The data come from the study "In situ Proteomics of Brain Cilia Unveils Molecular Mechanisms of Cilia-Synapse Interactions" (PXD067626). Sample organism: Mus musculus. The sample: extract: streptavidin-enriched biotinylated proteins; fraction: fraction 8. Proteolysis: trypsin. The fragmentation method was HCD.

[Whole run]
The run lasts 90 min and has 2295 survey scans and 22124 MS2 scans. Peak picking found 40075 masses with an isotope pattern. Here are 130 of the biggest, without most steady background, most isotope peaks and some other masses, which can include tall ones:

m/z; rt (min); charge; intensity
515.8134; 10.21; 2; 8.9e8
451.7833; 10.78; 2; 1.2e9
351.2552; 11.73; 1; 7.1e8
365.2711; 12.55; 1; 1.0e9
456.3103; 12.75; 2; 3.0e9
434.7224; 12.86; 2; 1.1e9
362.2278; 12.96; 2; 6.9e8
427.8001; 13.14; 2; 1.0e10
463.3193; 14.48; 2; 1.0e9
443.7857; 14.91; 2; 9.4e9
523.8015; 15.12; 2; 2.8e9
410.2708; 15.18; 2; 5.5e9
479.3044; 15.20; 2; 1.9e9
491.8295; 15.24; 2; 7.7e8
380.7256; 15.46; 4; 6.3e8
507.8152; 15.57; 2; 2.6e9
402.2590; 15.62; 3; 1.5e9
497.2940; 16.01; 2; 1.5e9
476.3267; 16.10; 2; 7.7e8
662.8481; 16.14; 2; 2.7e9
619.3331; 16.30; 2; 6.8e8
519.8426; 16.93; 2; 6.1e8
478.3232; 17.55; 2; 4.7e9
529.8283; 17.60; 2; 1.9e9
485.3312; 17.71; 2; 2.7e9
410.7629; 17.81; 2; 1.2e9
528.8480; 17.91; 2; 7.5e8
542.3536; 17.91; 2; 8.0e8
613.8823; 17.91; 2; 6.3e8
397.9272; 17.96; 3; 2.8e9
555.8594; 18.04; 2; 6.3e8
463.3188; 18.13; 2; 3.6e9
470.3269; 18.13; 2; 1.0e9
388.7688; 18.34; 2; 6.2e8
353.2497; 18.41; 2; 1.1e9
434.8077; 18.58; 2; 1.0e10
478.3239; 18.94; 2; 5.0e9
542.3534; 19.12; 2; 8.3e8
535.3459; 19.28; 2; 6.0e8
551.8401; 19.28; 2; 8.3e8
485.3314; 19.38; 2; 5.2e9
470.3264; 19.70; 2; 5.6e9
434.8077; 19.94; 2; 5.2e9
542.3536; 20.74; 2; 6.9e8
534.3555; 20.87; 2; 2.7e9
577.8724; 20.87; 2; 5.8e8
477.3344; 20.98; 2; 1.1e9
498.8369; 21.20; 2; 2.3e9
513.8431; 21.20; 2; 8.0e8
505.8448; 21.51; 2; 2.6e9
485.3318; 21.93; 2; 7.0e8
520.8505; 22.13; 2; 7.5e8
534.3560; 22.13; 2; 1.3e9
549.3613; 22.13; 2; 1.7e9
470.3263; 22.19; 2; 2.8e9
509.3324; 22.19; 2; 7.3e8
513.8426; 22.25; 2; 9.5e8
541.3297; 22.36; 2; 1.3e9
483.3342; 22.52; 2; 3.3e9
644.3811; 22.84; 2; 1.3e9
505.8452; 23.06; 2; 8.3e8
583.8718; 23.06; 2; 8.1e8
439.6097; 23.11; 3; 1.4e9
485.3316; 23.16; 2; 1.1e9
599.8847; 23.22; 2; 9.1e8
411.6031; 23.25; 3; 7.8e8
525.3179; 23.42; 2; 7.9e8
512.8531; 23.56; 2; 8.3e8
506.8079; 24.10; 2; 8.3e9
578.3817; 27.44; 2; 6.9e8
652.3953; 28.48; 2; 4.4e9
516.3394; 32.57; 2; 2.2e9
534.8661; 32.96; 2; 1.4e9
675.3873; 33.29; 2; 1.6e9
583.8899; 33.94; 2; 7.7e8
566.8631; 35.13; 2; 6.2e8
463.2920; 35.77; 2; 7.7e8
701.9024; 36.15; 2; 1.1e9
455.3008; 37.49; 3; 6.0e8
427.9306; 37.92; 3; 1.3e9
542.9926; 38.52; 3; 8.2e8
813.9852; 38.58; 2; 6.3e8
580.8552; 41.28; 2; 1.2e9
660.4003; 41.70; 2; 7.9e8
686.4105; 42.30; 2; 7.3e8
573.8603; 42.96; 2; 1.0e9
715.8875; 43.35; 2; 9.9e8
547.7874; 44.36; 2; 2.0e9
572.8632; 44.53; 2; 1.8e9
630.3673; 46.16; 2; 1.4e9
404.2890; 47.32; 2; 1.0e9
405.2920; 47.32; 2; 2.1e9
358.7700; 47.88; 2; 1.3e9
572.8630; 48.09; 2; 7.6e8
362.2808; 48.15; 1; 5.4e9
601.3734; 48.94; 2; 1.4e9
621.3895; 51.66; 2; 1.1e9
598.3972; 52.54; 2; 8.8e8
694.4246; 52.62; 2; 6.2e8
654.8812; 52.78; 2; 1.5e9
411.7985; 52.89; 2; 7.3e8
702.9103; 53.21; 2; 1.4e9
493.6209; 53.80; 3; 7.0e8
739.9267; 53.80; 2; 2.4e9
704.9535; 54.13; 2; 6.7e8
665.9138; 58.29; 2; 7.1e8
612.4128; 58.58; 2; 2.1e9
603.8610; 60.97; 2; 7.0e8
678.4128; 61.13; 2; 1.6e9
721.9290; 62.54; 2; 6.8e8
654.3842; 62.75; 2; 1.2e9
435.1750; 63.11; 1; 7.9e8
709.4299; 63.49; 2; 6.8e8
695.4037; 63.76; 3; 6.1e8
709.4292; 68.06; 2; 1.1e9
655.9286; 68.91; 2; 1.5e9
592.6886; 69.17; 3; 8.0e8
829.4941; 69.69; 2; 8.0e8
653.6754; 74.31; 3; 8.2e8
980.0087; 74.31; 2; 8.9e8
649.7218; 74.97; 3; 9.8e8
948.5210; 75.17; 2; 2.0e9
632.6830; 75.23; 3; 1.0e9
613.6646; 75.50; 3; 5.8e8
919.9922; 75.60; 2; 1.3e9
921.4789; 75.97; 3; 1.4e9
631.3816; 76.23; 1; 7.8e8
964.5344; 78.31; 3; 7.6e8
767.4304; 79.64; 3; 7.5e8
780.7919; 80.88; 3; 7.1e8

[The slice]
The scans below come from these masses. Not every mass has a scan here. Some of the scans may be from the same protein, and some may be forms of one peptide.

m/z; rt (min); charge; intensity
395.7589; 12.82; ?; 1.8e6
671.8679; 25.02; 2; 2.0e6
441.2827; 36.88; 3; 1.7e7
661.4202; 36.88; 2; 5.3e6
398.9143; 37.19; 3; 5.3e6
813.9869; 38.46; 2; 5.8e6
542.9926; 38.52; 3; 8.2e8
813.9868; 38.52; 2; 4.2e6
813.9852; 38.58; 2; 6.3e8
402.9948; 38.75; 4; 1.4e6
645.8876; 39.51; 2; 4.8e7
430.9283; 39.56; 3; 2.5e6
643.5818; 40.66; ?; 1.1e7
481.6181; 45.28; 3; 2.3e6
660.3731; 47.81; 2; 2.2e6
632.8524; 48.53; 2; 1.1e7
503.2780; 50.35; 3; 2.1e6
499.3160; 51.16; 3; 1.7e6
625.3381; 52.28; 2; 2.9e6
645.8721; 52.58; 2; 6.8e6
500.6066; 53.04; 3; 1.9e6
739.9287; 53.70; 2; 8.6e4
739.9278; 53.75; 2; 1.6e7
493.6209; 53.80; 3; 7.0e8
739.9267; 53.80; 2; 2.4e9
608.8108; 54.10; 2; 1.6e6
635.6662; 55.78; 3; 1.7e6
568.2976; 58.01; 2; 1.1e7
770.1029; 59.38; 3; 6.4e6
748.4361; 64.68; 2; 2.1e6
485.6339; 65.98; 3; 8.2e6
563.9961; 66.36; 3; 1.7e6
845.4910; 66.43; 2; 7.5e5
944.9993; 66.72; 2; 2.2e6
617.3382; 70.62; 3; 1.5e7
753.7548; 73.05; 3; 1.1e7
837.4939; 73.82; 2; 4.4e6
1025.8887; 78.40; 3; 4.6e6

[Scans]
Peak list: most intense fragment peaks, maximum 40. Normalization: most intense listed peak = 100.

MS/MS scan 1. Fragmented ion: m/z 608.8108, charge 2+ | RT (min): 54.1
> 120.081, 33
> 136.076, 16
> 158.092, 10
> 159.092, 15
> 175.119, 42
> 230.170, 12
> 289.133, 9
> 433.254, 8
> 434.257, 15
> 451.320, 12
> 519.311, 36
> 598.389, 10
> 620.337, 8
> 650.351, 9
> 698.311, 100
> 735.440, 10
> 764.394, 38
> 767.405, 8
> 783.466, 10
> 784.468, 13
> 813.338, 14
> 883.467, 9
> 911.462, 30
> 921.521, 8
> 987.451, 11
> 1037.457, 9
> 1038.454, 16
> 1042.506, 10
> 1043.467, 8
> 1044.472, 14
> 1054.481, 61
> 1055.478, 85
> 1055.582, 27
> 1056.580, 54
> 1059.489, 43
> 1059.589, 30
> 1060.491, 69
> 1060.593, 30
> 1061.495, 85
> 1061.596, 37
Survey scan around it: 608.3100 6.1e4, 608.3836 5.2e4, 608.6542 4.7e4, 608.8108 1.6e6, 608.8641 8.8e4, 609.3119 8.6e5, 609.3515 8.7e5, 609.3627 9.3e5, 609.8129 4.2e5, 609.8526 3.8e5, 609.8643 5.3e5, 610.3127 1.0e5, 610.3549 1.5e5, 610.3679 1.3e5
Interpreted peaks: 175.119 y1, 698.311 y5, 813.338 y6, 519.311 b2, 650.351 b3, 764.394 b4, 911.462 b5, 1042.506 b6, 158.092 y1-NH3, 289.133 y2-NH3, 883.467 a5, 120.081 F immonium
Candidates: {"[TMTpro]-VDMNFMR": "firm"}
Source protein: Anion exchange protein (Slc4a7, J9RV59)

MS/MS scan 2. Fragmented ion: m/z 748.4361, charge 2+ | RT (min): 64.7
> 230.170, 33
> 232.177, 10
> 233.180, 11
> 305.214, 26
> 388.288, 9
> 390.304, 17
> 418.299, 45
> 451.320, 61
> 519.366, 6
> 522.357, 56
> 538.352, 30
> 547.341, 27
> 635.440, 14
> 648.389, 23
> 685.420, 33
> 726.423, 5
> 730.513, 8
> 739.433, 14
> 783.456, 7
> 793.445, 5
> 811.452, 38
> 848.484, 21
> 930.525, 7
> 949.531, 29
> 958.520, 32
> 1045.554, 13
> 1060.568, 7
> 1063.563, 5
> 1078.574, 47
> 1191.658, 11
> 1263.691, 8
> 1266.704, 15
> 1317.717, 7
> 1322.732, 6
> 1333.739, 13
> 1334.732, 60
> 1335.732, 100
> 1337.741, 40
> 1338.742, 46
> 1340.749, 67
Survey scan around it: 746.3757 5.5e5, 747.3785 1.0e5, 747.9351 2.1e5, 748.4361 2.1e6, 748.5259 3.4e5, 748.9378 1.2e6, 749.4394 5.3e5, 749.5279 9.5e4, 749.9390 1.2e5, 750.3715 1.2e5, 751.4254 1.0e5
Interpreted peaks: 451.320 y1, 538.352 y2, 685.420 y3, 848.484 y4, 949.531 y5, 1078.574 y6, 418.299 b1, 547.341 b2, 648.389 b3, 811.452 b4, 958.520 b5, 1045.554 b6, 1060.568 y6-H2O, 793.445 b4-H2O, 390.304 a1, 783.456 a4, 930.525 a5, 739.433 precursor-H2O²⁺, 305.214 tag ion
Candidates: {"[TMTpro]-IETYFSK[TMTpro]": "firm"}
Source protein: Myelin proteolipid protein (Plp1, P60202)

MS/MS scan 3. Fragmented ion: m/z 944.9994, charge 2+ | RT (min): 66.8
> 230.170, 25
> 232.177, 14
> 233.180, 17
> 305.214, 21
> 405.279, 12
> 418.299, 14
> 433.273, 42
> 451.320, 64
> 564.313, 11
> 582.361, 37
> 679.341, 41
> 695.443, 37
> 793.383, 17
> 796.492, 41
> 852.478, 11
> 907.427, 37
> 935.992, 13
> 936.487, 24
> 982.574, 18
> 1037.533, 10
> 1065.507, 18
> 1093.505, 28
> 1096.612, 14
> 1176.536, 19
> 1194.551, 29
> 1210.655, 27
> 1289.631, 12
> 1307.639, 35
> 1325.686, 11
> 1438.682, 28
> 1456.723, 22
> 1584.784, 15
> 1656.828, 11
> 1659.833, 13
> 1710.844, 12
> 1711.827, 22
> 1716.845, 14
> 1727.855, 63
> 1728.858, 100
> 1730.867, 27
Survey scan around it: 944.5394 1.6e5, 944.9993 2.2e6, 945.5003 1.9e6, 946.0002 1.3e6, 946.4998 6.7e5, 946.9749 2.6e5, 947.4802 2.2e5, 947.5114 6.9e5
Interpreted peaks: 451.320 y1, 582.361 y2, 695.443 y3, 796.492 y4, 982.574 y5, 1096.612 y6, 1210.655 y7, 1325.686 y8, 1456.723 y9, 433.273 b1, 564.313 b2, 679.341 b3, 793.383 b4, 907.427 b5, 1093.505 b6, 1194.551 b7, 1307.639 b8, 1438.682 b9, 1176.536 b7-H2O, 1289.631 b8-H2O, 405.279 a1, 1065.507 a6, 935.992 precursor-H2O²⁺, 936.487 precursor-NH3²⁺, 305.214 tag ion
Candidates: {"[TMTpro]-QMDNNWTLMK[TMTpro]": "firm"}
Source protein: Xaa-Pro aminopeptidase 1 (Xpnpep1, Q6P1B1)

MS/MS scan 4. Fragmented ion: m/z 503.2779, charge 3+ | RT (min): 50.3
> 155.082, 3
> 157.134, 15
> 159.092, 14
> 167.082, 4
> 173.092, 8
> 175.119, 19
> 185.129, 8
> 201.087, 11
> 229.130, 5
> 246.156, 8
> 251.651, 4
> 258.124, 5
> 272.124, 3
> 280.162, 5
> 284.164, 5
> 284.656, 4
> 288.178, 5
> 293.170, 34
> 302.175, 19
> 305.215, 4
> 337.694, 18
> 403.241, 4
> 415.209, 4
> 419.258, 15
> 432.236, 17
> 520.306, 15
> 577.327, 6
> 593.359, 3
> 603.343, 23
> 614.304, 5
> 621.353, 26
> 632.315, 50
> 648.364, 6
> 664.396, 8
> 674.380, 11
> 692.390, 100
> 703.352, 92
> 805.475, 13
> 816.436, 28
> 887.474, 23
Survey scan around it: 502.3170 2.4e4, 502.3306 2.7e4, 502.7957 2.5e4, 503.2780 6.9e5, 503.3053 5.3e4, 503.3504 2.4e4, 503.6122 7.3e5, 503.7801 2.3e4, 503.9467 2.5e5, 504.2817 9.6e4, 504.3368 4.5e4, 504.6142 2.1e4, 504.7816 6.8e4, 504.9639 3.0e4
Interpreted peaks: none
Candidates: none found

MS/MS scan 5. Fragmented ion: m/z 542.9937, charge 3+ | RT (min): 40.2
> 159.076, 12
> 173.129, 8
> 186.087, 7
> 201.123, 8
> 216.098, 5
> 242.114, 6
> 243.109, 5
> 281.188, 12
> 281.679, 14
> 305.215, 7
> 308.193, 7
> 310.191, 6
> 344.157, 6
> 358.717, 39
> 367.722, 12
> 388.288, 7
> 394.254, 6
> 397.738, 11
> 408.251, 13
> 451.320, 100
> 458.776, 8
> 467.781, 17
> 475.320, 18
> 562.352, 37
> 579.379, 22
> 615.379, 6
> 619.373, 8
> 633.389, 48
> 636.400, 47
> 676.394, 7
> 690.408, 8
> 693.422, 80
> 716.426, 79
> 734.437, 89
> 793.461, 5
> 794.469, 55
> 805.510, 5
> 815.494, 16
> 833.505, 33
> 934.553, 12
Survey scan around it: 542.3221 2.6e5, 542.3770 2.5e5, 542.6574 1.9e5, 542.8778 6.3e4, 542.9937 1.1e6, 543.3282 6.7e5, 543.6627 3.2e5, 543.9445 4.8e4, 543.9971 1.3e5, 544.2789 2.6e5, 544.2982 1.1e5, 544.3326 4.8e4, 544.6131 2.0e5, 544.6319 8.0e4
Interpreted peaks: 451.320 y1, 579.379 y2, 636.400 y3, 693.422 y4, 794.469 y5, 397.738 y5²⁺, 475.320 b2, 562.352 b3, 633.389 b4, 734.437 b5, 833.505 b6, 934.553 b7, 281.679 y2-NH3²⁺, 619.373 y3-NH3, 310.191 y3-NH3²⁺, 676.394 y4-NH3, 615.379 b4-H2O, 716.426 b5-H2O, 815.494 b6-H2O, 805.510 a6, 159.076 internal SA, 173.129 internal LS-CO, 186.087 internal GQ, 201.123 internal LS, 216.098 internal TGG, 243.109 internal GGQ, 344.157 internal TGGQ, 305.215 tag ion
Candidates: {"[TMTpro]-GLSATVTGGQK[TMTpro]": "firm"}
Source protein: Myelin proteolipid protein (Plp1, P60202)

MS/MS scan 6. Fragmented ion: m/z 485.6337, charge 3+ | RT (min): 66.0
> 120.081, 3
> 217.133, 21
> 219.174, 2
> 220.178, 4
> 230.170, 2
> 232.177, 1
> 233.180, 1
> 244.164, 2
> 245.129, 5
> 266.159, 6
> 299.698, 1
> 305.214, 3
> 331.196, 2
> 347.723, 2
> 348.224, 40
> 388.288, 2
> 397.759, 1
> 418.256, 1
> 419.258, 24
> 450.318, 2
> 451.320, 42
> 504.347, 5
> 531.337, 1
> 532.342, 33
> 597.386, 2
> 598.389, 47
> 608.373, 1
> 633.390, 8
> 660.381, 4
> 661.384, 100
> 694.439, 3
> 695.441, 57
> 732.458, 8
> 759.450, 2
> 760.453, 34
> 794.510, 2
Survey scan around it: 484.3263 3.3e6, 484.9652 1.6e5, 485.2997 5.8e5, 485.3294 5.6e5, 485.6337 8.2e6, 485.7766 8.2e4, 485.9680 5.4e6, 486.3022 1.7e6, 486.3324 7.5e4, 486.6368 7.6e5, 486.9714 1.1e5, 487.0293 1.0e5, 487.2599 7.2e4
Interpreted peaks: 451.320 y1, 598.389 y2, 299.698 y2²⁺, 695.441 y3, 348.224 y3²⁺, 794.510 y4, 397.759 y4²⁺, 419.258 b1, 532.342 b2, 661.384 b3, 760.453 b4, 504.347 a2, 633.390 a3, 732.458 a4, 217.133 internal PF-CO, 245.129 internal PF, 120.081 F immonium, 305.214 tag ion
Candidates: {"[TMTpro]-NIEVPFK[TMTpro]": "firm"}
Source protein: Cytoplasmic aconitate hydratase (Aco1, P28271)

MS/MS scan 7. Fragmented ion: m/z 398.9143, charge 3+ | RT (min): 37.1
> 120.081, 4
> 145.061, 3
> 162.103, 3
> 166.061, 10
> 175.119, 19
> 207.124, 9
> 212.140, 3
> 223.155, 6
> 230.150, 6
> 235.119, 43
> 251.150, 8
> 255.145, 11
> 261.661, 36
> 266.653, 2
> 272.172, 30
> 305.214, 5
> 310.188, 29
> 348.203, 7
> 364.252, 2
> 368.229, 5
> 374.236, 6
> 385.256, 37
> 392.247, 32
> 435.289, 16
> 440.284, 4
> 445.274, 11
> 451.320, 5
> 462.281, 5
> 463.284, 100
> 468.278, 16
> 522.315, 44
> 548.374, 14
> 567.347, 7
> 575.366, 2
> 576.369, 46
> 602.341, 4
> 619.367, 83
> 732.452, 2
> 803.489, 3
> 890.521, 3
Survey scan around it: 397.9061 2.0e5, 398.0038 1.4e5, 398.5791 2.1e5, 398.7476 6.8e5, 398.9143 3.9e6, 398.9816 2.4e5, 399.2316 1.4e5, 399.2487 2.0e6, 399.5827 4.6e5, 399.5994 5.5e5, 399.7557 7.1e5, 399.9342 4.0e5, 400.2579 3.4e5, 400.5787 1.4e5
Interpreted peaks: 175.119 y1, 272.172 y2, 385.256 y3, 522.315 y4, 261.661 y4²⁺, 619.367 y5, 310.188 y5²⁺, 732.452 y6, 803.489 y7, 392.247 b1, 463.284 b2, 576.369 b3, 462.281 b6²⁺, 255.145 y2-NH3, 368.229 y3-NH3, 602.341 y5-NH3, 445.274 b2-H2O, 364.252 a1, 435.289 a2, 548.374 a3, 207.124 internal PH-CO, 223.155 internal HL-CO, 235.119 internal PH, 251.150 internal HL, 348.203 internal IPH, 305.214 tag ion
Candidates: {"[TMTpro]-SAIPHLPR": "firm"}
Source protein: Neurocan core protein (Ncan, P55066)

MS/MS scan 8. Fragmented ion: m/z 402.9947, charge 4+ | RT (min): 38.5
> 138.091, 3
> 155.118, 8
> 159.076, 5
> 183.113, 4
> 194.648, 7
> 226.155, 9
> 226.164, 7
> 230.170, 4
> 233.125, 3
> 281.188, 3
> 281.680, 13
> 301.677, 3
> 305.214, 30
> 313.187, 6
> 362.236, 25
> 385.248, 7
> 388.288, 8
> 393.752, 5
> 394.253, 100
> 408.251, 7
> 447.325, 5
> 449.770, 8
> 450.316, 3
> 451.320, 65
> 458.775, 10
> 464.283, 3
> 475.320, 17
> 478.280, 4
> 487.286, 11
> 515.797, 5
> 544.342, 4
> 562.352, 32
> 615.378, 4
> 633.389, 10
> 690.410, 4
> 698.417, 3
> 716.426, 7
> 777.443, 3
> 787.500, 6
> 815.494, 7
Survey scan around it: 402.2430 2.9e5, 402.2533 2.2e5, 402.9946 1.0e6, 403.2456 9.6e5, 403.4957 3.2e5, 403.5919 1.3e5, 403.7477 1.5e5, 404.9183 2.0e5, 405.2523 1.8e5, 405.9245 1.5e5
Interpreted peaks: none
Candidates: unassigned

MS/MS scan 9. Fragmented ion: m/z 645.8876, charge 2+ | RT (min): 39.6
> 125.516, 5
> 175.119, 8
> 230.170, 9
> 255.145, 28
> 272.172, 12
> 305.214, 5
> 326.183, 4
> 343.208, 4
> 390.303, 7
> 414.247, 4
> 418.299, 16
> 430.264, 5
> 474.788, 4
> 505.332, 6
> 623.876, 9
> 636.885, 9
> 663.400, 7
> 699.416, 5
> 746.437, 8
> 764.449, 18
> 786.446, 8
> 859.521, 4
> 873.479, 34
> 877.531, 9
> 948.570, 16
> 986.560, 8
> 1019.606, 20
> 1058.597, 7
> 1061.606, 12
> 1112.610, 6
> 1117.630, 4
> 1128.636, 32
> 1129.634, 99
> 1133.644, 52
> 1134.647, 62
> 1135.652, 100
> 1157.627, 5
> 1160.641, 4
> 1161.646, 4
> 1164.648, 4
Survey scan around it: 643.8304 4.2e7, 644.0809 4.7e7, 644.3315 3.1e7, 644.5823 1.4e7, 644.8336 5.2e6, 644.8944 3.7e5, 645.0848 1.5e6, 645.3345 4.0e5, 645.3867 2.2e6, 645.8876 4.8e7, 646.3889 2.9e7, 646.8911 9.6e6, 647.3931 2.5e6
Interpreted peaks: 175.119 y1, 272.172 y2, 343.208 y3, 414.247 y4, 699.416 y7, 786.446 y8, 873.479 y9, 418.299 b1, 505.332 b2, 663.400 b4, 764.449 b5, 877.531 b6, 948.570 b7, 1019.606 b8, 255.145 y2-NH3, 326.183 y3-NH3, 746.437 b5-H2O, 859.521 b6-H2O, 390.303 a1, 636.885 precursor-H2O²⁺, 305.214 tag ion
Candidates: {"[TMTpro]-LSSATIAAPR": "firm"}
Source protein: Neurocan core protein (Ncan, P55066)

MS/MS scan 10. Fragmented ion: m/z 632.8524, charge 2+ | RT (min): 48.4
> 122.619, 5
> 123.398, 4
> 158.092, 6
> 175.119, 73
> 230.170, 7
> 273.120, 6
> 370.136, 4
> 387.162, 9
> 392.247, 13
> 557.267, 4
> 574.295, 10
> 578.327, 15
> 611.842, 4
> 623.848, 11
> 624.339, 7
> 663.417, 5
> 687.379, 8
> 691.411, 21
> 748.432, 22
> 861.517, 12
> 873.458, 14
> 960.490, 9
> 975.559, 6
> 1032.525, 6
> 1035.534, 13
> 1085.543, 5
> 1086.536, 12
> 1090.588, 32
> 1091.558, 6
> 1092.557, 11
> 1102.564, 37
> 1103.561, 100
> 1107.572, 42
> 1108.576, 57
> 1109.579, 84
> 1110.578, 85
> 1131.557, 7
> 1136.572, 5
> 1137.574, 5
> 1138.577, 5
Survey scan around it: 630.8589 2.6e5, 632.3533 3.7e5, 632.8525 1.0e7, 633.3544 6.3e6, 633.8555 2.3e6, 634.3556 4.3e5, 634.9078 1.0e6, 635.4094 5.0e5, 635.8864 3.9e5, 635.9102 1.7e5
Interpreted peaks: 175.119 y1, 574.295 y5, 687.379 y6, 873.458 y7, 392.247 b1, 578.327 b2, 691.411 b3, 748.432 b4, 861.517 b5, 975.559 b6, 1090.588 b7, 158.092 y1-NH3, 273.120 y2-NH3, 387.162 y3-NH3, 557.267 y5-NH3, 663.417 a3, 623.848 precursor-H2O²⁺, 624.339 precursor-NH3²⁺
Candidates: {"[TMTpro]-SWIGLNDR": "firm"}
Source protein: Neurocan core protein (Ncan, P55066)

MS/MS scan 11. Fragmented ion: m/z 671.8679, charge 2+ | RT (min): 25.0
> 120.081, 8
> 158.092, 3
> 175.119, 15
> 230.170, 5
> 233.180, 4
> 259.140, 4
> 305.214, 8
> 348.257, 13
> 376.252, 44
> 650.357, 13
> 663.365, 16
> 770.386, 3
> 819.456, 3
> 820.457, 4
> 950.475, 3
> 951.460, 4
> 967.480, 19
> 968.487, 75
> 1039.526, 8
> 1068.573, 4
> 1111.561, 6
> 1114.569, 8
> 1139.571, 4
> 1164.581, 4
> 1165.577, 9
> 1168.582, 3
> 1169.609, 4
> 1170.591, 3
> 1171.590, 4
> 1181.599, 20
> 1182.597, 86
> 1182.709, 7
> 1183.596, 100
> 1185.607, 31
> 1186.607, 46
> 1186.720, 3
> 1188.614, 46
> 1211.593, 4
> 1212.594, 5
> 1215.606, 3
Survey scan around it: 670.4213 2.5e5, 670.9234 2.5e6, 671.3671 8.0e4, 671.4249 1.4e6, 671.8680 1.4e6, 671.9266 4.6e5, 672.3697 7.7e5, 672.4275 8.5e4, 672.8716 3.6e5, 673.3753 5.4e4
Interpreted peaks: 175.119 y1, 967.480 y9, 376.252 b1, 819.456 b6, 158.092 y1-NH3, 259.140 y2-NH3, 950.475 y9-NH3, 348.257 a1, 663.365 precursor-NH3²⁺, 120.081 F immonium, 305.214 tag ion
Candidates: {"[TMTpro]-APTASSFTTR": "good"}
Source protein: Arf-GAP with SH3 domain, ANK repeat and PH domain-containing protein 2 (Asap2, Q7SIG6)

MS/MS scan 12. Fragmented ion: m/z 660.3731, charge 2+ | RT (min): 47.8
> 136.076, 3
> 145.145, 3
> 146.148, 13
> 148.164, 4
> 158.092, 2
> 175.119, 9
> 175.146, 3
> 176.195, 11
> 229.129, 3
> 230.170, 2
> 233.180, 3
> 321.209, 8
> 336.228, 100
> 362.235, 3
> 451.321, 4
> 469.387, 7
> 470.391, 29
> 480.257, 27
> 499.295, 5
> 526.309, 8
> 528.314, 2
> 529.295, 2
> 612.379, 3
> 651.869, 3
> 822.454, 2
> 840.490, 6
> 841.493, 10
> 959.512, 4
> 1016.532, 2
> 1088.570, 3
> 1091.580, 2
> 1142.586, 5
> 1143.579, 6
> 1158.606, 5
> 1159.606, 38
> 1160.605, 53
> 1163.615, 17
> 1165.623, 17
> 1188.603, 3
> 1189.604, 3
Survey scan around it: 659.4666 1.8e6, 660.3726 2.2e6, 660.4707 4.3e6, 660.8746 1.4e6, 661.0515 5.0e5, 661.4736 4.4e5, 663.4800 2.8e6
Interpreted peaks: 175.119 y1, 480.257 y4, 362.235 b1, 499.295 b2, 612.379 b3, 840.490 b5, 158.092 y1-NH3, 229.129 y2-NH3
Candidates: {"[TMTpro]-GHLLDSFAR": "good"}
Source protein: Xaa-Pro aminopeptidase 1 (Xpnpep1, Q6P1B1)

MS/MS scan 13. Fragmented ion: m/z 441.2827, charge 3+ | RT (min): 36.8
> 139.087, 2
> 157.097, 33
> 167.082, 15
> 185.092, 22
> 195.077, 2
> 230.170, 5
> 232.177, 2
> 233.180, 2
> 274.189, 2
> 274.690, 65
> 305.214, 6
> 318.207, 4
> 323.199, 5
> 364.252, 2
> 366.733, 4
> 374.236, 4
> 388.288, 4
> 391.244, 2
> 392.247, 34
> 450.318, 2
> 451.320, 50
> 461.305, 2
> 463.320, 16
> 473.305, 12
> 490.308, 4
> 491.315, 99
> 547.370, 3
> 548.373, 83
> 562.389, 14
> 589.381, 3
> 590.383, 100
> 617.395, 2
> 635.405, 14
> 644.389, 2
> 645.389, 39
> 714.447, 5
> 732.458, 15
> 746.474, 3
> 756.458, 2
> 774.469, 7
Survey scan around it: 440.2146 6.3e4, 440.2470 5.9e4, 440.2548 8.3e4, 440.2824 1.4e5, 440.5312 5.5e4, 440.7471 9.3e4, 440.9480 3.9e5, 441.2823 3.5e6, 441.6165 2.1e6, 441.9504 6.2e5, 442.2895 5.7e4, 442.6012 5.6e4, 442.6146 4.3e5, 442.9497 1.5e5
Interpreted peaks: 451.320 y1, 548.373 y2, 274.690 y2²⁺, 635.405 y3, 318.207 y3²⁺, 732.458 y4, 366.733 y4²⁺, 590.383 b3, 774.469 b5, 617.395 y3-H2O, 714.447 y4-H2O, 756.458 b5-H2O, 562.389 a3, 746.474 a5, 157.097 internal PS-CO, 167.082 internal PS-H2O, 185.092 internal PS, 305.214 tag ion
Candidates: {"[TMTpro]-TLAPSPK[TMTpro]": "good"}
Source protein: Mitotic checkpoint serine/threonine-protein kinase BUB1 (Bub1, O08901)

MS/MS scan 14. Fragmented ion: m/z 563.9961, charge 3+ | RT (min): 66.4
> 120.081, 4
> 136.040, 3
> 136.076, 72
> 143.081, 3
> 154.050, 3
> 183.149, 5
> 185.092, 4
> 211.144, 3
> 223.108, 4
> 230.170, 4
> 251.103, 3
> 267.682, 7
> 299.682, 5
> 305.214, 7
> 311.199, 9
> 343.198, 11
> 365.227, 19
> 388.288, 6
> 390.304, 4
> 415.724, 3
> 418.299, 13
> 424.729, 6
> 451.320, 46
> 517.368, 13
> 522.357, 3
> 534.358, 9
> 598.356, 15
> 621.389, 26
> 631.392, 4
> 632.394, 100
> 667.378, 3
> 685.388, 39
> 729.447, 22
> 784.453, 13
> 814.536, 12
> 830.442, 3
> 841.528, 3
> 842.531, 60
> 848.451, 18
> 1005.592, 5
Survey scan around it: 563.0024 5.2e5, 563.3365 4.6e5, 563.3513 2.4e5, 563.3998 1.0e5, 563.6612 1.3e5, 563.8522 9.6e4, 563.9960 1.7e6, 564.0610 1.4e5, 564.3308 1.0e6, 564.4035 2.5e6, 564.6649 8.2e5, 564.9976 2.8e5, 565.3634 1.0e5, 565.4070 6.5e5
Interpreted peaks: 451.320 y1, 598.356 y2, 299.682 y2²⁺, 685.388 y3, 343.198 y3²⁺, 848.451 y4, 424.729 y4²⁺, 418.299 b1, 517.368 b2, 632.394 b3, 729.447 b4, 842.531 b5, 1005.592 b6, 534.358 y2-CH4SO, 267.682 y2-CH4SO²⁺, 621.389 y3-CH4SO, 667.378 y3-H2O, 311.199 y3-CH4SO²⁺, 784.453 y4-CH4SO, 830.442 y4-H2O, 415.724 y4-H2O²⁺, 390.304 a1, 814.536 a5, 183.149 internal PL-CO, 211.144 internal PL, 223.108 internal YS-CO, 251.103 internal YS, 136.076 Y immonium, 305.214 tag ion
Candidates: {"[TMTpro]-LVDPLYSM[Oxidation]K[TMTpro]": "firm"}
Source protein: Glucosamine-6-phosphate deaminase 2 (Gnpda2, Q9CRC9)

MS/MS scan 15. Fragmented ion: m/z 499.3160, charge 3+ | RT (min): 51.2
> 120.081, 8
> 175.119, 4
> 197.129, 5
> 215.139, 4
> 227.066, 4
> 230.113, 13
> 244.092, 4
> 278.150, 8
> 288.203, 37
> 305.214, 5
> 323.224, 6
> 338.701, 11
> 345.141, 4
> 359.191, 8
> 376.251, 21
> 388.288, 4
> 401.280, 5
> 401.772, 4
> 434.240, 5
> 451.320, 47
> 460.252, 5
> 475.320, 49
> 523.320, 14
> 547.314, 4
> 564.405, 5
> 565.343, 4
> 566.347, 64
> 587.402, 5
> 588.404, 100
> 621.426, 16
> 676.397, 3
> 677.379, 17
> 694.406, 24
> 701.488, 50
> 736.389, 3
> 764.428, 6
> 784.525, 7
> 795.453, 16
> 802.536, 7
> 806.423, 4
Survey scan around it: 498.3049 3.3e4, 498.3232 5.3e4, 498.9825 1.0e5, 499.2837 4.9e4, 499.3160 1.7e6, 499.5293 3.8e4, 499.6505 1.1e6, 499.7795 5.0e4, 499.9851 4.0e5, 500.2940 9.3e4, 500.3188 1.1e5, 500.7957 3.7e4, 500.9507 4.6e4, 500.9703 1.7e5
Interpreted peaks: 451.320 y1, 566.347 y2, 694.406 y3, 795.453 y4, 376.251 b1, 475.320 b2, 588.404 b3, 701.488 b4, 802.536 b5, 676.397 y3-H2O, 677.379 y3-NH3, 338.701 y3-H2O²⁺, 784.525 b5-H2O, 197.129 internal LT-H2O, 215.139 internal LT, 230.113 internal TQ, 244.092 internal QD, 345.141 internal TQD, 305.214 tag ion
Candidates: {"[TMTpro]-AVLLTQDK[TMTpro]": "firm"}
Source protein: tRNA (guanine(6)-N(2))-methyltransferase THUMP3 (Thumpd3, P97770)

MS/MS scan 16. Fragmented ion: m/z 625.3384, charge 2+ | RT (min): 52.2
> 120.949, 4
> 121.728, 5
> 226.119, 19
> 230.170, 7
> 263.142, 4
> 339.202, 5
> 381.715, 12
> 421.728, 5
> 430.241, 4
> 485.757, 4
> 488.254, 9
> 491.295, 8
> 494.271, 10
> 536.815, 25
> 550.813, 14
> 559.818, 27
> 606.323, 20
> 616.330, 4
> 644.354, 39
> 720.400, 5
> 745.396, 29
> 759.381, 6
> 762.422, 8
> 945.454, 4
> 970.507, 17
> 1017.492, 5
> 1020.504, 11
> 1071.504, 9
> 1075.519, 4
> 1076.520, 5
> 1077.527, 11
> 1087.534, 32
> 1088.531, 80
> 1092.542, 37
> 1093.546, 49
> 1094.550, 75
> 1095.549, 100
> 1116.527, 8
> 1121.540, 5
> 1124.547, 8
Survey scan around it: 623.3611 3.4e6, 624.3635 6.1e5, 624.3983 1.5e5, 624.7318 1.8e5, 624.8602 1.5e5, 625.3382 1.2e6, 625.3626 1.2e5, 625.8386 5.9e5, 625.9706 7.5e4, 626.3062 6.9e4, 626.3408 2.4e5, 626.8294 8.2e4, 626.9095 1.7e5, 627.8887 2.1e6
Interpreted peaks: 263.142 y2, 488.254 y4, 644.354 y5, 759.381 y6, 491.295 b1, 606.323 b2, 762.422 b3, 430.241 b4²⁺, 494.271 b5²⁺, 550.813 b6²⁺, 745.396 b3-NH3, 421.728 b4-NH3²⁺, 970.507 b5-NH3, 485.757 b5-NH3²⁺, 616.330 precursor-H2O²⁺, 339.202 internal PQI
Candidates: {"[TMTpro]-WDRPQIM": "firm"}
Source protein: Neurocan core protein (Ncan, P55066)

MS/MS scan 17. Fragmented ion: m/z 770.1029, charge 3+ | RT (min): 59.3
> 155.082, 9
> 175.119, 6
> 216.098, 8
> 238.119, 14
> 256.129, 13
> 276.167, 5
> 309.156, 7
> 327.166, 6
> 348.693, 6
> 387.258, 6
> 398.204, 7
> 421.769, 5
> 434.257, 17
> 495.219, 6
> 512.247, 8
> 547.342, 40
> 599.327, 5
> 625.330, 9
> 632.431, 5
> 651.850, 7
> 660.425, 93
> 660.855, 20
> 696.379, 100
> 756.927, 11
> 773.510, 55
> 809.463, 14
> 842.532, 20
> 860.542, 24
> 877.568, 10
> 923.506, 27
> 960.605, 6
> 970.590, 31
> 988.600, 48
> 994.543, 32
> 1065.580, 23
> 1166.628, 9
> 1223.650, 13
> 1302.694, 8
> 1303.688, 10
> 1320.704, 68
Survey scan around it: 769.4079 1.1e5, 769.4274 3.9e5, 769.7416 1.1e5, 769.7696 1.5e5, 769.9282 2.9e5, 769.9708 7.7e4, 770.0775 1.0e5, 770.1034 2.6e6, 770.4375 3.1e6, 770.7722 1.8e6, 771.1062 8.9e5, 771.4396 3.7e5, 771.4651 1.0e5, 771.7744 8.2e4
Interpreted peaks: 175.119 y1, 276.167 y2, 599.327 y5, 696.379 y6, 348.693 y6²⁺, 809.463 y7, 923.506 y8, 994.543 y9, 1065.580 y10, 1166.628 y11, 1223.650 y12, 1320.704 y13, 660.855 y13²⁺, 434.257 b1, 547.342 b2, 660.425 b3, 773.510 b4, 860.542 b5, 988.600 b6, 1302.694 y13-H2O, 651.850 y13-H2O²⁺, 842.532 b5-H2O, 970.590 b6-H2O, 632.431 a3, 960.605 a6, 155.082 internal PG, 216.098 internal SQ, 238.119 internal PGT-H2O, 256.129 internal PGT, 327.166 internal PGTA, 398.204 internal PGTAA, 512.247 internal PGTAAN, 1303.688 y13-H2O iso1
Candidates: {"[TMTpro]-ELLLSQPGTAANIPSHVTR": "firm"}
Source protein: Synaptosomal-associated protein 47 (Snap47, Q8R570)

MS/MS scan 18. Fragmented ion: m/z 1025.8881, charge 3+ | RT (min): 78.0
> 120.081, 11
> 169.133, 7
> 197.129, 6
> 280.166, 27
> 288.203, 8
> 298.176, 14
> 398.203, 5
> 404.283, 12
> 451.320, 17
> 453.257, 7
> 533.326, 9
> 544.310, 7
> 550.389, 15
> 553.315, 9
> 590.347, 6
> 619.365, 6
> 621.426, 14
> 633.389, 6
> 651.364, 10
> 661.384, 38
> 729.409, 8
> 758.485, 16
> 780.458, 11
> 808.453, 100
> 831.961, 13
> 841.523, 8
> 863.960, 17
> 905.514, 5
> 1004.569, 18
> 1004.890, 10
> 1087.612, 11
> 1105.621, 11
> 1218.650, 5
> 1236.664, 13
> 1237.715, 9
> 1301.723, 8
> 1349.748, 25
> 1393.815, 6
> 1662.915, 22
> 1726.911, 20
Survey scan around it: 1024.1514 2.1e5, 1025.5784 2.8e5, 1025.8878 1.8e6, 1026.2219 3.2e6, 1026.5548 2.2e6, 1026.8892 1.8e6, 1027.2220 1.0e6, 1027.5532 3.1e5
Interpreted peaks: 451.320 y1, 550.389 y2, 621.426 y3, 758.485 y4, 1301.723 y9, 651.364 y9²⁺, 729.409 y11²⁺, 1726.911 y14, 863.960 y14²⁺, 404.283 b1, 533.326 b2, 590.347 b3, 661.384 b4, 808.453 b5, 905.514 b6, 1004.569 b7, 1105.621 b8, 1236.664 b9, 1349.748 b10, 841.523 y5-CH4SO, 1237.715 y9-CH4SO, 619.365 y9-CH4SO²⁺, 1393.815 y11-CH4SO, 1662.915 y14-CH4SO, 831.961 y14-CH4SO²⁺, 1087.612 b8-H2O, 1218.650 b9-H2O, 633.389 a4, 780.458 a5, 169.133 internal PV-CO, 197.129 internal PV, 280.166 internal PVT-H2O, 298.176 internal PVT, 120.081 F immonium
Candidates: {"[TMTpro]-VEGAFPVTMLPGDGVGPELM[Oxidation]HAVK[TMTpro]": "firm"}
Source protein: Isocitrate dehydrogenase [NAD] subunit, mitochondrial (Idh3b, Q91VA7)

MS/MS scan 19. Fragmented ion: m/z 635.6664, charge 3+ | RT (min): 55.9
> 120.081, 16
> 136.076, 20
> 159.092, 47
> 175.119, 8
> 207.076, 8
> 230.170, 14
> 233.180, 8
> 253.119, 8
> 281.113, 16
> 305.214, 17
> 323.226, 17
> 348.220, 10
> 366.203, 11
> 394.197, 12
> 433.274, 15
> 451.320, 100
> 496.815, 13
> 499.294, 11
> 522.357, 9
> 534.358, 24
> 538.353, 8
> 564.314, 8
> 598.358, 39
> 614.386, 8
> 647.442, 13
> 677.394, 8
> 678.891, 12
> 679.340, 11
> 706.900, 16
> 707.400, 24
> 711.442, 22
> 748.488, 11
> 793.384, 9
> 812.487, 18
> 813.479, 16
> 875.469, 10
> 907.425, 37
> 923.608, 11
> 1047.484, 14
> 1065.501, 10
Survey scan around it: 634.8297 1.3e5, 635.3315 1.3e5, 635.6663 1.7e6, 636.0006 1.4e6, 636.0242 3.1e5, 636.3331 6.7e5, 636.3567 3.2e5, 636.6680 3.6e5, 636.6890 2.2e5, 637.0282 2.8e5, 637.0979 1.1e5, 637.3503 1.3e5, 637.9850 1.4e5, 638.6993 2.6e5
Compared with scan 3, this peptide measures about 15.99 Da heavier. Recurring here: scan 3's b1, b2, b3, b4, b5 and y1. Moved by the same mass: that scan's y2 to 598.358, y3 to 711.442, y4 to 812.487.
Interpreted peaks: 451.320 y1, 598.358 y2, 711.442 y3, 812.487 y4, 433.274 b1, 564.314 b2, 679.340 b3, 793.384 b4, 907.425 b5, 534.358 y2-CH4SO, 647.442 y3-CH4SO, 748.488 y4-CH4SO, 159.092 W immonium, 305.214 tag ion
Candidates: {"[TMTpro]-QMDNNWTLM[Oxidation]K[TMTpro]": "firm"}
Source protein: Xaa-Pro aminopeptidase 1 (Xpnpep1, Q6P1B1)

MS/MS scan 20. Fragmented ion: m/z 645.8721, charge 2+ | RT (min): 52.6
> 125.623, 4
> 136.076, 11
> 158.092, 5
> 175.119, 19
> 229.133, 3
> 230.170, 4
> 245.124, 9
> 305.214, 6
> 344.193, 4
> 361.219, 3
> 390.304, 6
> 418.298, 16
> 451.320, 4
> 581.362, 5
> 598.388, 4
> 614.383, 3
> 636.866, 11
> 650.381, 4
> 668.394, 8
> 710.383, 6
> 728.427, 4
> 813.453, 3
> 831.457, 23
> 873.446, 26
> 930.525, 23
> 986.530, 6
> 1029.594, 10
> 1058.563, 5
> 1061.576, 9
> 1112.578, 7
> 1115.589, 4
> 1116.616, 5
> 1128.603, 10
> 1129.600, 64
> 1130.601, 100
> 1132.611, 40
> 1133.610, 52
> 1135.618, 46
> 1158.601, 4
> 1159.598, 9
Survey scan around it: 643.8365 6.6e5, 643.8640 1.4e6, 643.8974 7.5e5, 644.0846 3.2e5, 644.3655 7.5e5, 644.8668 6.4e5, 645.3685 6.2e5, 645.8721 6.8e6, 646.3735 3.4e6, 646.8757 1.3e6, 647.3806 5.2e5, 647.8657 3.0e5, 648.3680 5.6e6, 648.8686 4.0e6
Interpreted peaks: 175.119 y1, 361.219 y3, 710.383 y6, 873.446 y7, 418.298 b1, 581.362 b2, 668.394 b3, 831.457 b4, 930.525 b5, 1029.594 b6, 1116.616 b7, 158.092 y1-NH3, 245.124 y2-NH3, 344.193 y3-NH3, 650.381 b3-H2O, 813.453 b4-H2O, 390.304 a1, 636.866 precursor-H2O²⁺, 136.076 Y immonium, 305.214 tag ion
Candidates: {"[TMTpro]-IYSYVVSR": "firm"}
Source protein: FAS-associated factor 2 (Faf2, Q3TDN2)

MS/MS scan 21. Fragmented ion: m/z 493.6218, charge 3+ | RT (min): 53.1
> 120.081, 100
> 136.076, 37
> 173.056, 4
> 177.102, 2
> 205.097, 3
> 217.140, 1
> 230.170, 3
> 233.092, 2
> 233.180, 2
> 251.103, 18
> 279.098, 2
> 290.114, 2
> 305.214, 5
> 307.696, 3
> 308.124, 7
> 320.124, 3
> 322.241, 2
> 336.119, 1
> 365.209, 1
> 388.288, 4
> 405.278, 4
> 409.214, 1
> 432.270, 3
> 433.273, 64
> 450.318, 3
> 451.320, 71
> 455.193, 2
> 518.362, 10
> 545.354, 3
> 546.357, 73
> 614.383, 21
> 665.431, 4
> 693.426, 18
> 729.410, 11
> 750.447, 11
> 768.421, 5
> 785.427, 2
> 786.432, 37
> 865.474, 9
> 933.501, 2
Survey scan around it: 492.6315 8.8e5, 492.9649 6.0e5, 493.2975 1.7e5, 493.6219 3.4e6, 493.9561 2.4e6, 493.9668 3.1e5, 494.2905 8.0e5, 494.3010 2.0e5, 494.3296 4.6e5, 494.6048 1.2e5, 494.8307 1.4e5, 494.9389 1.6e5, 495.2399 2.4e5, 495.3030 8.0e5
Interpreted peaks: 451.320 y1, 614.383 y2, 307.696 y2²⁺, 729.410 y3, 365.209 y3²⁺, 786.432 y4, 933.501 y5, 433.273 b1, 546.357 b2, 693.426 b3, 750.447 b4, 865.474 b5, 768.421 y4-H2O, 405.278 a1, 518.362 a2, 665.431 a3, 173.056 internal GD, 177.102 internal FG-CO, 205.097 internal FG, 251.103 internal DY-CO, 279.098 internal DY, 320.124 internal FGD, 336.119 internal GDY, 120.081 F immonium, 136.076 Y immonium, 305.214 tag ion
Candidates: {"[TMTpro]-QIFGDYK[TMTpro]": "firm"}
Source protein: Myelin proteolipid protein (Plp1, P60202)

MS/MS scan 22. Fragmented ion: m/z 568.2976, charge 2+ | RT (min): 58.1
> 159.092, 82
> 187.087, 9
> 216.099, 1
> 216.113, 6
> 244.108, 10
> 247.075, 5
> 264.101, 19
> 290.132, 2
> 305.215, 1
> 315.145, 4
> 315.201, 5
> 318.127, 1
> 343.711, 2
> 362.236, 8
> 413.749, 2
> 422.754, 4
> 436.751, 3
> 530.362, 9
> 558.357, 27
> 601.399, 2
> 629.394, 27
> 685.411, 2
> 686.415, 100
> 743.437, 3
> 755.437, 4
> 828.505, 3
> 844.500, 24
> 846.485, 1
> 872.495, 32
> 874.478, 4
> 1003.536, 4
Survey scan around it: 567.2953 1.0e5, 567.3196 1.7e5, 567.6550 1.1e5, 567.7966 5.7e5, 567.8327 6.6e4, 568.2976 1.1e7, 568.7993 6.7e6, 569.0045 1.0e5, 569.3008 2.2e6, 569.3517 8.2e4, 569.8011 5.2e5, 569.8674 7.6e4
Interpreted peaks: 264.101 y2, 362.236 b1, 558.357 b3, 629.394 b4, 686.415 b5, 872.495 b6, 1003.536 b7, 247.075 y2-NH3, 530.362 a3, 601.399 a4, 844.500 a6, 216.113 internal GW-CO, 244.108 internal GW, 290.132 internal WM-CO, 315.145 internal AGW, 318.127 internal WM, 159.092 W immonium, 305.215 tag ion
Candidates: {"[TMTpro]-GPVAGWMN": "firm"}
Source protein: Cytosolic non-specific dipeptidase (Cndp2, Q9D1A2)

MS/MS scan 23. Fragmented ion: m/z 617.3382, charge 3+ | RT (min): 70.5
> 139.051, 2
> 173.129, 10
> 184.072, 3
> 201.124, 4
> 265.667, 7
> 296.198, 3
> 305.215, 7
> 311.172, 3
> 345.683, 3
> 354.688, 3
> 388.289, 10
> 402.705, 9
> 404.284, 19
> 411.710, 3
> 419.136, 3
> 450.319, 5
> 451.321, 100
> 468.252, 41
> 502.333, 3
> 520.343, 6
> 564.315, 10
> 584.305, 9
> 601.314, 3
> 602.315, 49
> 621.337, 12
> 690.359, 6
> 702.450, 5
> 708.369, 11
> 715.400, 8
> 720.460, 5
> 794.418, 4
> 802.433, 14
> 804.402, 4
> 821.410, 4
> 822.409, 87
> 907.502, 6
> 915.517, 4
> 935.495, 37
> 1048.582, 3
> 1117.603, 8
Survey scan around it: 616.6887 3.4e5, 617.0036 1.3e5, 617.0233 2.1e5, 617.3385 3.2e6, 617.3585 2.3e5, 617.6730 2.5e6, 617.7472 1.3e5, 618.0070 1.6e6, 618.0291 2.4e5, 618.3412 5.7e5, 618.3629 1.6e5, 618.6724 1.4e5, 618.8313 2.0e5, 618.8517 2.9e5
Interpreted peaks: 451.321 y1, 602.315 y2, 715.400 y3, 802.433 y4, 915.517 y5, 404.284 b1, 564.315 b2, 621.337 b3, 708.369 b4, 822.409 b5, 935.495 b6, 1048.582 b7, 584.305 y2-H2O, 690.359 b4-H2O, 804.402 b5-H2O, 1117.603 b8-H2O, 794.418 a5, 907.502 a6, 173.129 internal LS-CO, 201.124 internal LS, 419.136 internal C[Carbamidomethyl]GSN, 305.215 tag ion
Candidates: {"[TMTpro]-VC[Carbamidomethyl]GSNLLSIC[Trioxidation]K[TMTpro]": "good"}
Source protein: Myelin proteolipid protein (Plp1, P60202)

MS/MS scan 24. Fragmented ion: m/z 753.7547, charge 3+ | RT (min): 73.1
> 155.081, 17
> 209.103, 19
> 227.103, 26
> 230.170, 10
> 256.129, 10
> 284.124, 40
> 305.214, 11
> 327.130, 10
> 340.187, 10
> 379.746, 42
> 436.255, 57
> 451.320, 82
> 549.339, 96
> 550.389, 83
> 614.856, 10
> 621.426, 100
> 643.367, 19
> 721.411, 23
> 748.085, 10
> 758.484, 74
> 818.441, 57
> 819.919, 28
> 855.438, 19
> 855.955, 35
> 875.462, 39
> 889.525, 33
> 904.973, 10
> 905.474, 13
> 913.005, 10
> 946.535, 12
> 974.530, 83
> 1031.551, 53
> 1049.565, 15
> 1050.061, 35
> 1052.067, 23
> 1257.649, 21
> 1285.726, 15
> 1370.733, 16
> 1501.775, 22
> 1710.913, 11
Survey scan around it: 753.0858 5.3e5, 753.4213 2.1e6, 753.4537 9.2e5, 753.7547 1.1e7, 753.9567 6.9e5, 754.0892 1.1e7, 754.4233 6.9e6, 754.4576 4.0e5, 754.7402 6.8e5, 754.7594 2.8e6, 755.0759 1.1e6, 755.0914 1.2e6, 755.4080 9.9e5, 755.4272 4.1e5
Compared with scan 18, the neutral mass is about 816.40 Da lighter. Recurring here: scan 18's y1, y2, y3 and y4.
Interpreted peaks: 451.320 y1, 550.389 y2, 621.426 y3, 758.484 y4, 379.746 y4²⁺, 889.525 y5, 614.856 y8²⁺, 1285.726 y9, 643.367 y9²⁺, 721.411 y11²⁺, 1710.913 y14, 855.955 y14²⁺, 436.255 b1, 549.339 b2, 818.441 b5, 875.462 b6, 974.530 b7, 1031.551 b8, 1257.649 b10, 1370.733 b11, 1501.775 b12, 819.919 b13²⁺, 855.438 b14²⁺, 904.973 b15²⁺, 946.535 a7, 748.085 precursor-NH3³⁺, 155.081 internal PG, 209.103 internal HA, 227.103 internal PE, 284.124 internal GPE, 327.130 internal PGDG, 340.187 internal PEL, 305.214 tag ion, 905.474 b15²⁺ iso1
Candidates: {"[TMTpro]-MLPGDGVGPELMHAVK[TMTpro]": "firm"}
Source protein: Isocitrate dehydrogenase [NAD] subunit, mitochondrial (Idh3b, Q91VA7)

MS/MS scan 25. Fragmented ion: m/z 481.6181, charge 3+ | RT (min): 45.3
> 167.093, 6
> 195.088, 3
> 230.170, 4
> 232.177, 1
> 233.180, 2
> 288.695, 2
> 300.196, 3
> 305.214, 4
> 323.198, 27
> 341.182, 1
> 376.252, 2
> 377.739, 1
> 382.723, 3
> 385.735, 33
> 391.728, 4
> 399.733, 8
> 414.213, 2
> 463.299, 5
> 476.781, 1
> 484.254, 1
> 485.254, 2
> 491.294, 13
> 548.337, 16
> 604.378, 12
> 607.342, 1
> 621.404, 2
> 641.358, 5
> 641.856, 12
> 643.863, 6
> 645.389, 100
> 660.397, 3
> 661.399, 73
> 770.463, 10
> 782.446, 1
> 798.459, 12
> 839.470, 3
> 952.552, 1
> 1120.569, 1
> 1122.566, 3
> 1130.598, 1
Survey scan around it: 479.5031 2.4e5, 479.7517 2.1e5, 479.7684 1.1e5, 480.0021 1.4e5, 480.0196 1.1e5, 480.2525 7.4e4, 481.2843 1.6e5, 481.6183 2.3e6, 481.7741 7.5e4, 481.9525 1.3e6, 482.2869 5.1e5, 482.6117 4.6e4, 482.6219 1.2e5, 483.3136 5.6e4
Interpreted peaks: 548.337 y2, 645.389 y3, 323.198 y3²⁺, 782.446 y4, 391.728 y4²⁺, 839.470 y5, 952.552 y6, 476.781 y6²⁺, 491.294 b1, 604.378 b2, 661.399 b3, 798.459 b4, 399.733 b4²⁺, 382.723 y4-H2O²⁺, 463.299 a1, 770.463 a4, 167.093 internal GH-CO, 195.088 internal GH, 305.214 tag ion
Candidates: {"[TMTpro]-WLGHPD[Dehydrated]K[TMTpro]": "good"}
Source protein: Myelin proteolipid protein (Plp1, P60202)

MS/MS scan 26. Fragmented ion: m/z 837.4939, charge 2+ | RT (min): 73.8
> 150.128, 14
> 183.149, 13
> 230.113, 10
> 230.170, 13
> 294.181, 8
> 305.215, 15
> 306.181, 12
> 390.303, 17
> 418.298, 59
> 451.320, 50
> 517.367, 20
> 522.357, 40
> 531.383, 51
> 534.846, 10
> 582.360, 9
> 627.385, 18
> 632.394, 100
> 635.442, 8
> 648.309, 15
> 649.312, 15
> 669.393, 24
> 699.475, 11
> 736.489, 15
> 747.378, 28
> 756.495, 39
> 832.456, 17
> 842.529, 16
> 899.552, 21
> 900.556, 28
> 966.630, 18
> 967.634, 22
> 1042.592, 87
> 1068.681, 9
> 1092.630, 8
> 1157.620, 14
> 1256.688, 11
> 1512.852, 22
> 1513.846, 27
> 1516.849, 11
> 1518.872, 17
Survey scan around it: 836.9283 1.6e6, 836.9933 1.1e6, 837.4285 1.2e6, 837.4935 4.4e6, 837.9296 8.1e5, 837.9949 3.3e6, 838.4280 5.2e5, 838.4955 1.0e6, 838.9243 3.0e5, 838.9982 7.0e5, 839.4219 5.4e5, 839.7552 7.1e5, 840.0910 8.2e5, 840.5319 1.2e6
Relative to scan 14, this peptide measures about 15.99 Da lighter. Recurring here: scan 14's b1, b2, b3, b5 and y1. Shifted by that mass: scan 14's y2 to 582.360, y3 to 669.393, y4 to 832.456.
Interpreted peaks: 451.320 y1, 582.360 y2, 669.393 y3, 832.456 y4, 1042.592 y6, 1157.620 y7, 1256.688 y8, 418.298 b1, 517.367 b2, 632.394 b3, 842.529 b5, 1092.630 b7, 390.303 a1, 305.215 tag ion
Candidates: {"[TMTpro]-LVDPLYSMK[TMTpro]": "firm"}
Source protein: Glucosamine-6-phosphate deaminase 2 (Gnpda2, Q9CRC9)

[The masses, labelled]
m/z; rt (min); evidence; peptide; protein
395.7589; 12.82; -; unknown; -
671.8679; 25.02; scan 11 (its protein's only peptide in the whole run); [TMTpro]-APTASSFTTR; Asap2 (rests on one peptide)
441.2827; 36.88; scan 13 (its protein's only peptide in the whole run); [TMTpro]-TLAPSPK[TMTpro]; Bub1 (rests on one peptide)
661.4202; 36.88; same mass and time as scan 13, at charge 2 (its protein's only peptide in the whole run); [TMTpro]-TLAPSPK[TMTpro]; Bub1 (rests on one peptide)
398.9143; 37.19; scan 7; [TMTpro]-SAIPHLPR; Ncan
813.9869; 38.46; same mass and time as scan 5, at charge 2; [TMTpro]-GLSATVTGGQK[TMTpro]; Plp1
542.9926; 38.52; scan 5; [TMTpro]-GLSATVTGGQK[TMTpro]; Plp1
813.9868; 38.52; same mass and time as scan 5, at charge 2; [TMTpro]-GLSATVTGGQK[TMTpro]; Plp1
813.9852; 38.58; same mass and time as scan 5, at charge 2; [TMTpro]-GLSATVTGGQK[TMTpro]; Plp1
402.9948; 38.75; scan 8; unknown; -
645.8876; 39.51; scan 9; [TMTpro]-LSSATIAAPR; Ncan
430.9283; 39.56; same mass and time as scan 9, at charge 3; [TMTpro]-LSSATIAAPR; Ncan
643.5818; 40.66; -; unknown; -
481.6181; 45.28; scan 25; [TMTpro]-WLGHPD[Dehydrated]K[TMTpro]; Plp1
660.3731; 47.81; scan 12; [TMTpro]-GHLLDSFAR; Xpnpep1
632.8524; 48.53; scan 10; [TMTpro]-SWIGLNDR; Ncan
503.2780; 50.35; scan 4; unknown; -
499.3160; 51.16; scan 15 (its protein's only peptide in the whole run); [TMTpro]-AVLLTQDK[TMTpro]; Thumpd3 (rests on one peptide)
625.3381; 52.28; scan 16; [TMTpro]-WDRPQIM; Ncan
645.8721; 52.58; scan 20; [TMTpro]-IYSYVVSR; Faf2
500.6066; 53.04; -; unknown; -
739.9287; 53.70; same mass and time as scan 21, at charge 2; [TMTpro]-QIFGDYK[TMTpro]; Plp1
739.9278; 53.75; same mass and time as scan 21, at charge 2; [TMTpro]-QIFGDYK[TMTpro]; Plp1
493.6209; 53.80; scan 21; [TMTpro]-QIFGDYK[TMTpro]; Plp1
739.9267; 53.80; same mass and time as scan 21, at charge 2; [TMTpro]-QIFGDYK[TMTpro]; Plp1
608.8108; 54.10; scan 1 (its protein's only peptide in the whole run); [TMTpro]-VDMNFMR; Slc4a7 (rests on one peptide)
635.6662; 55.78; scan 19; [TMTpro]-QMDNNWTLM[Oxidation]K[TMTpro]; Xpnpep1
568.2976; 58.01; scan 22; [TMTpro]-GPVAGWMN; Cndp2
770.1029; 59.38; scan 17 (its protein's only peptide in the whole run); [TMTpro]-ELLLSQPGTAANIPSHVTR; Snap47 (rests on one peptide)
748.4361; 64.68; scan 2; [TMTpro]-IETYFSK[TMTpro]; Plp1
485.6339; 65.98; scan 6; [TMTpro]-NIEVPFK[TMTpro]; Aco1
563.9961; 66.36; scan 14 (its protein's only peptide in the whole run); [TMTpro]-LVDPLYSM[Oxidation]K[TMTpro]; Gnpda2 (rests on one peptide)
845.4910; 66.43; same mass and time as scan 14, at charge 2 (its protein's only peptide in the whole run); [TMTpro]-LVDPLYSM[Oxidation]K[TMTpro]; Gnpda2 (rests on one peptide)
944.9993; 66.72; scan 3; [TMTpro]-QMDNNWTLMK[TMTpro]; Xpnpep1
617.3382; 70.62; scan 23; [TMTpro]-VC[Carbamidomethyl]GSNLLSIC[Trioxidation]K[TMTpro]; Plp1
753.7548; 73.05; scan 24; [TMTpro]-MLPGDGVGPELMHAVK[TMTpro]; Idh3b
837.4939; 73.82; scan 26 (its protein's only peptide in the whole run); [TMTpro]-LVDPLYSMK[TMTpro]; Gnpda2 (rests on one peptide)
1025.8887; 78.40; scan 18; [TMTpro]-VEGAFPVTMLPGDGVGPELM[Oxidation]HAVK[TMTpro]; Idh3b

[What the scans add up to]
- Scans 2, 5, 21, 23 and 25: 5 peptides of Myelin proteolipid protein (Plp1, P60202). These scans cover residues 47-53, 99-105, 112-122, 145-151 and 219-229 of its 277 residues.
- Scans 3, 12 and 19: 2 peptides of Xaa-Pro aminopeptidase 1 (Xpnpep1, Q6P1B1). These scans cover residues 85-94 and 465-473 of its 623 residues.
- Scans 7, 9, 10 and 16: 4 peptides of Neurocan core protein (Ncan, P55066). These scans cover residues 183-192, 599-606, 1095-1102 and 1216-1222 of its 1268 residues.
- Scans 18 and 24: 2 peptides of Isocitrate dehydrogenase [NAD] subunit, mitochondrial (Idh3b, Q91VA7). These scans cover residues 44-67 of its 384 residues.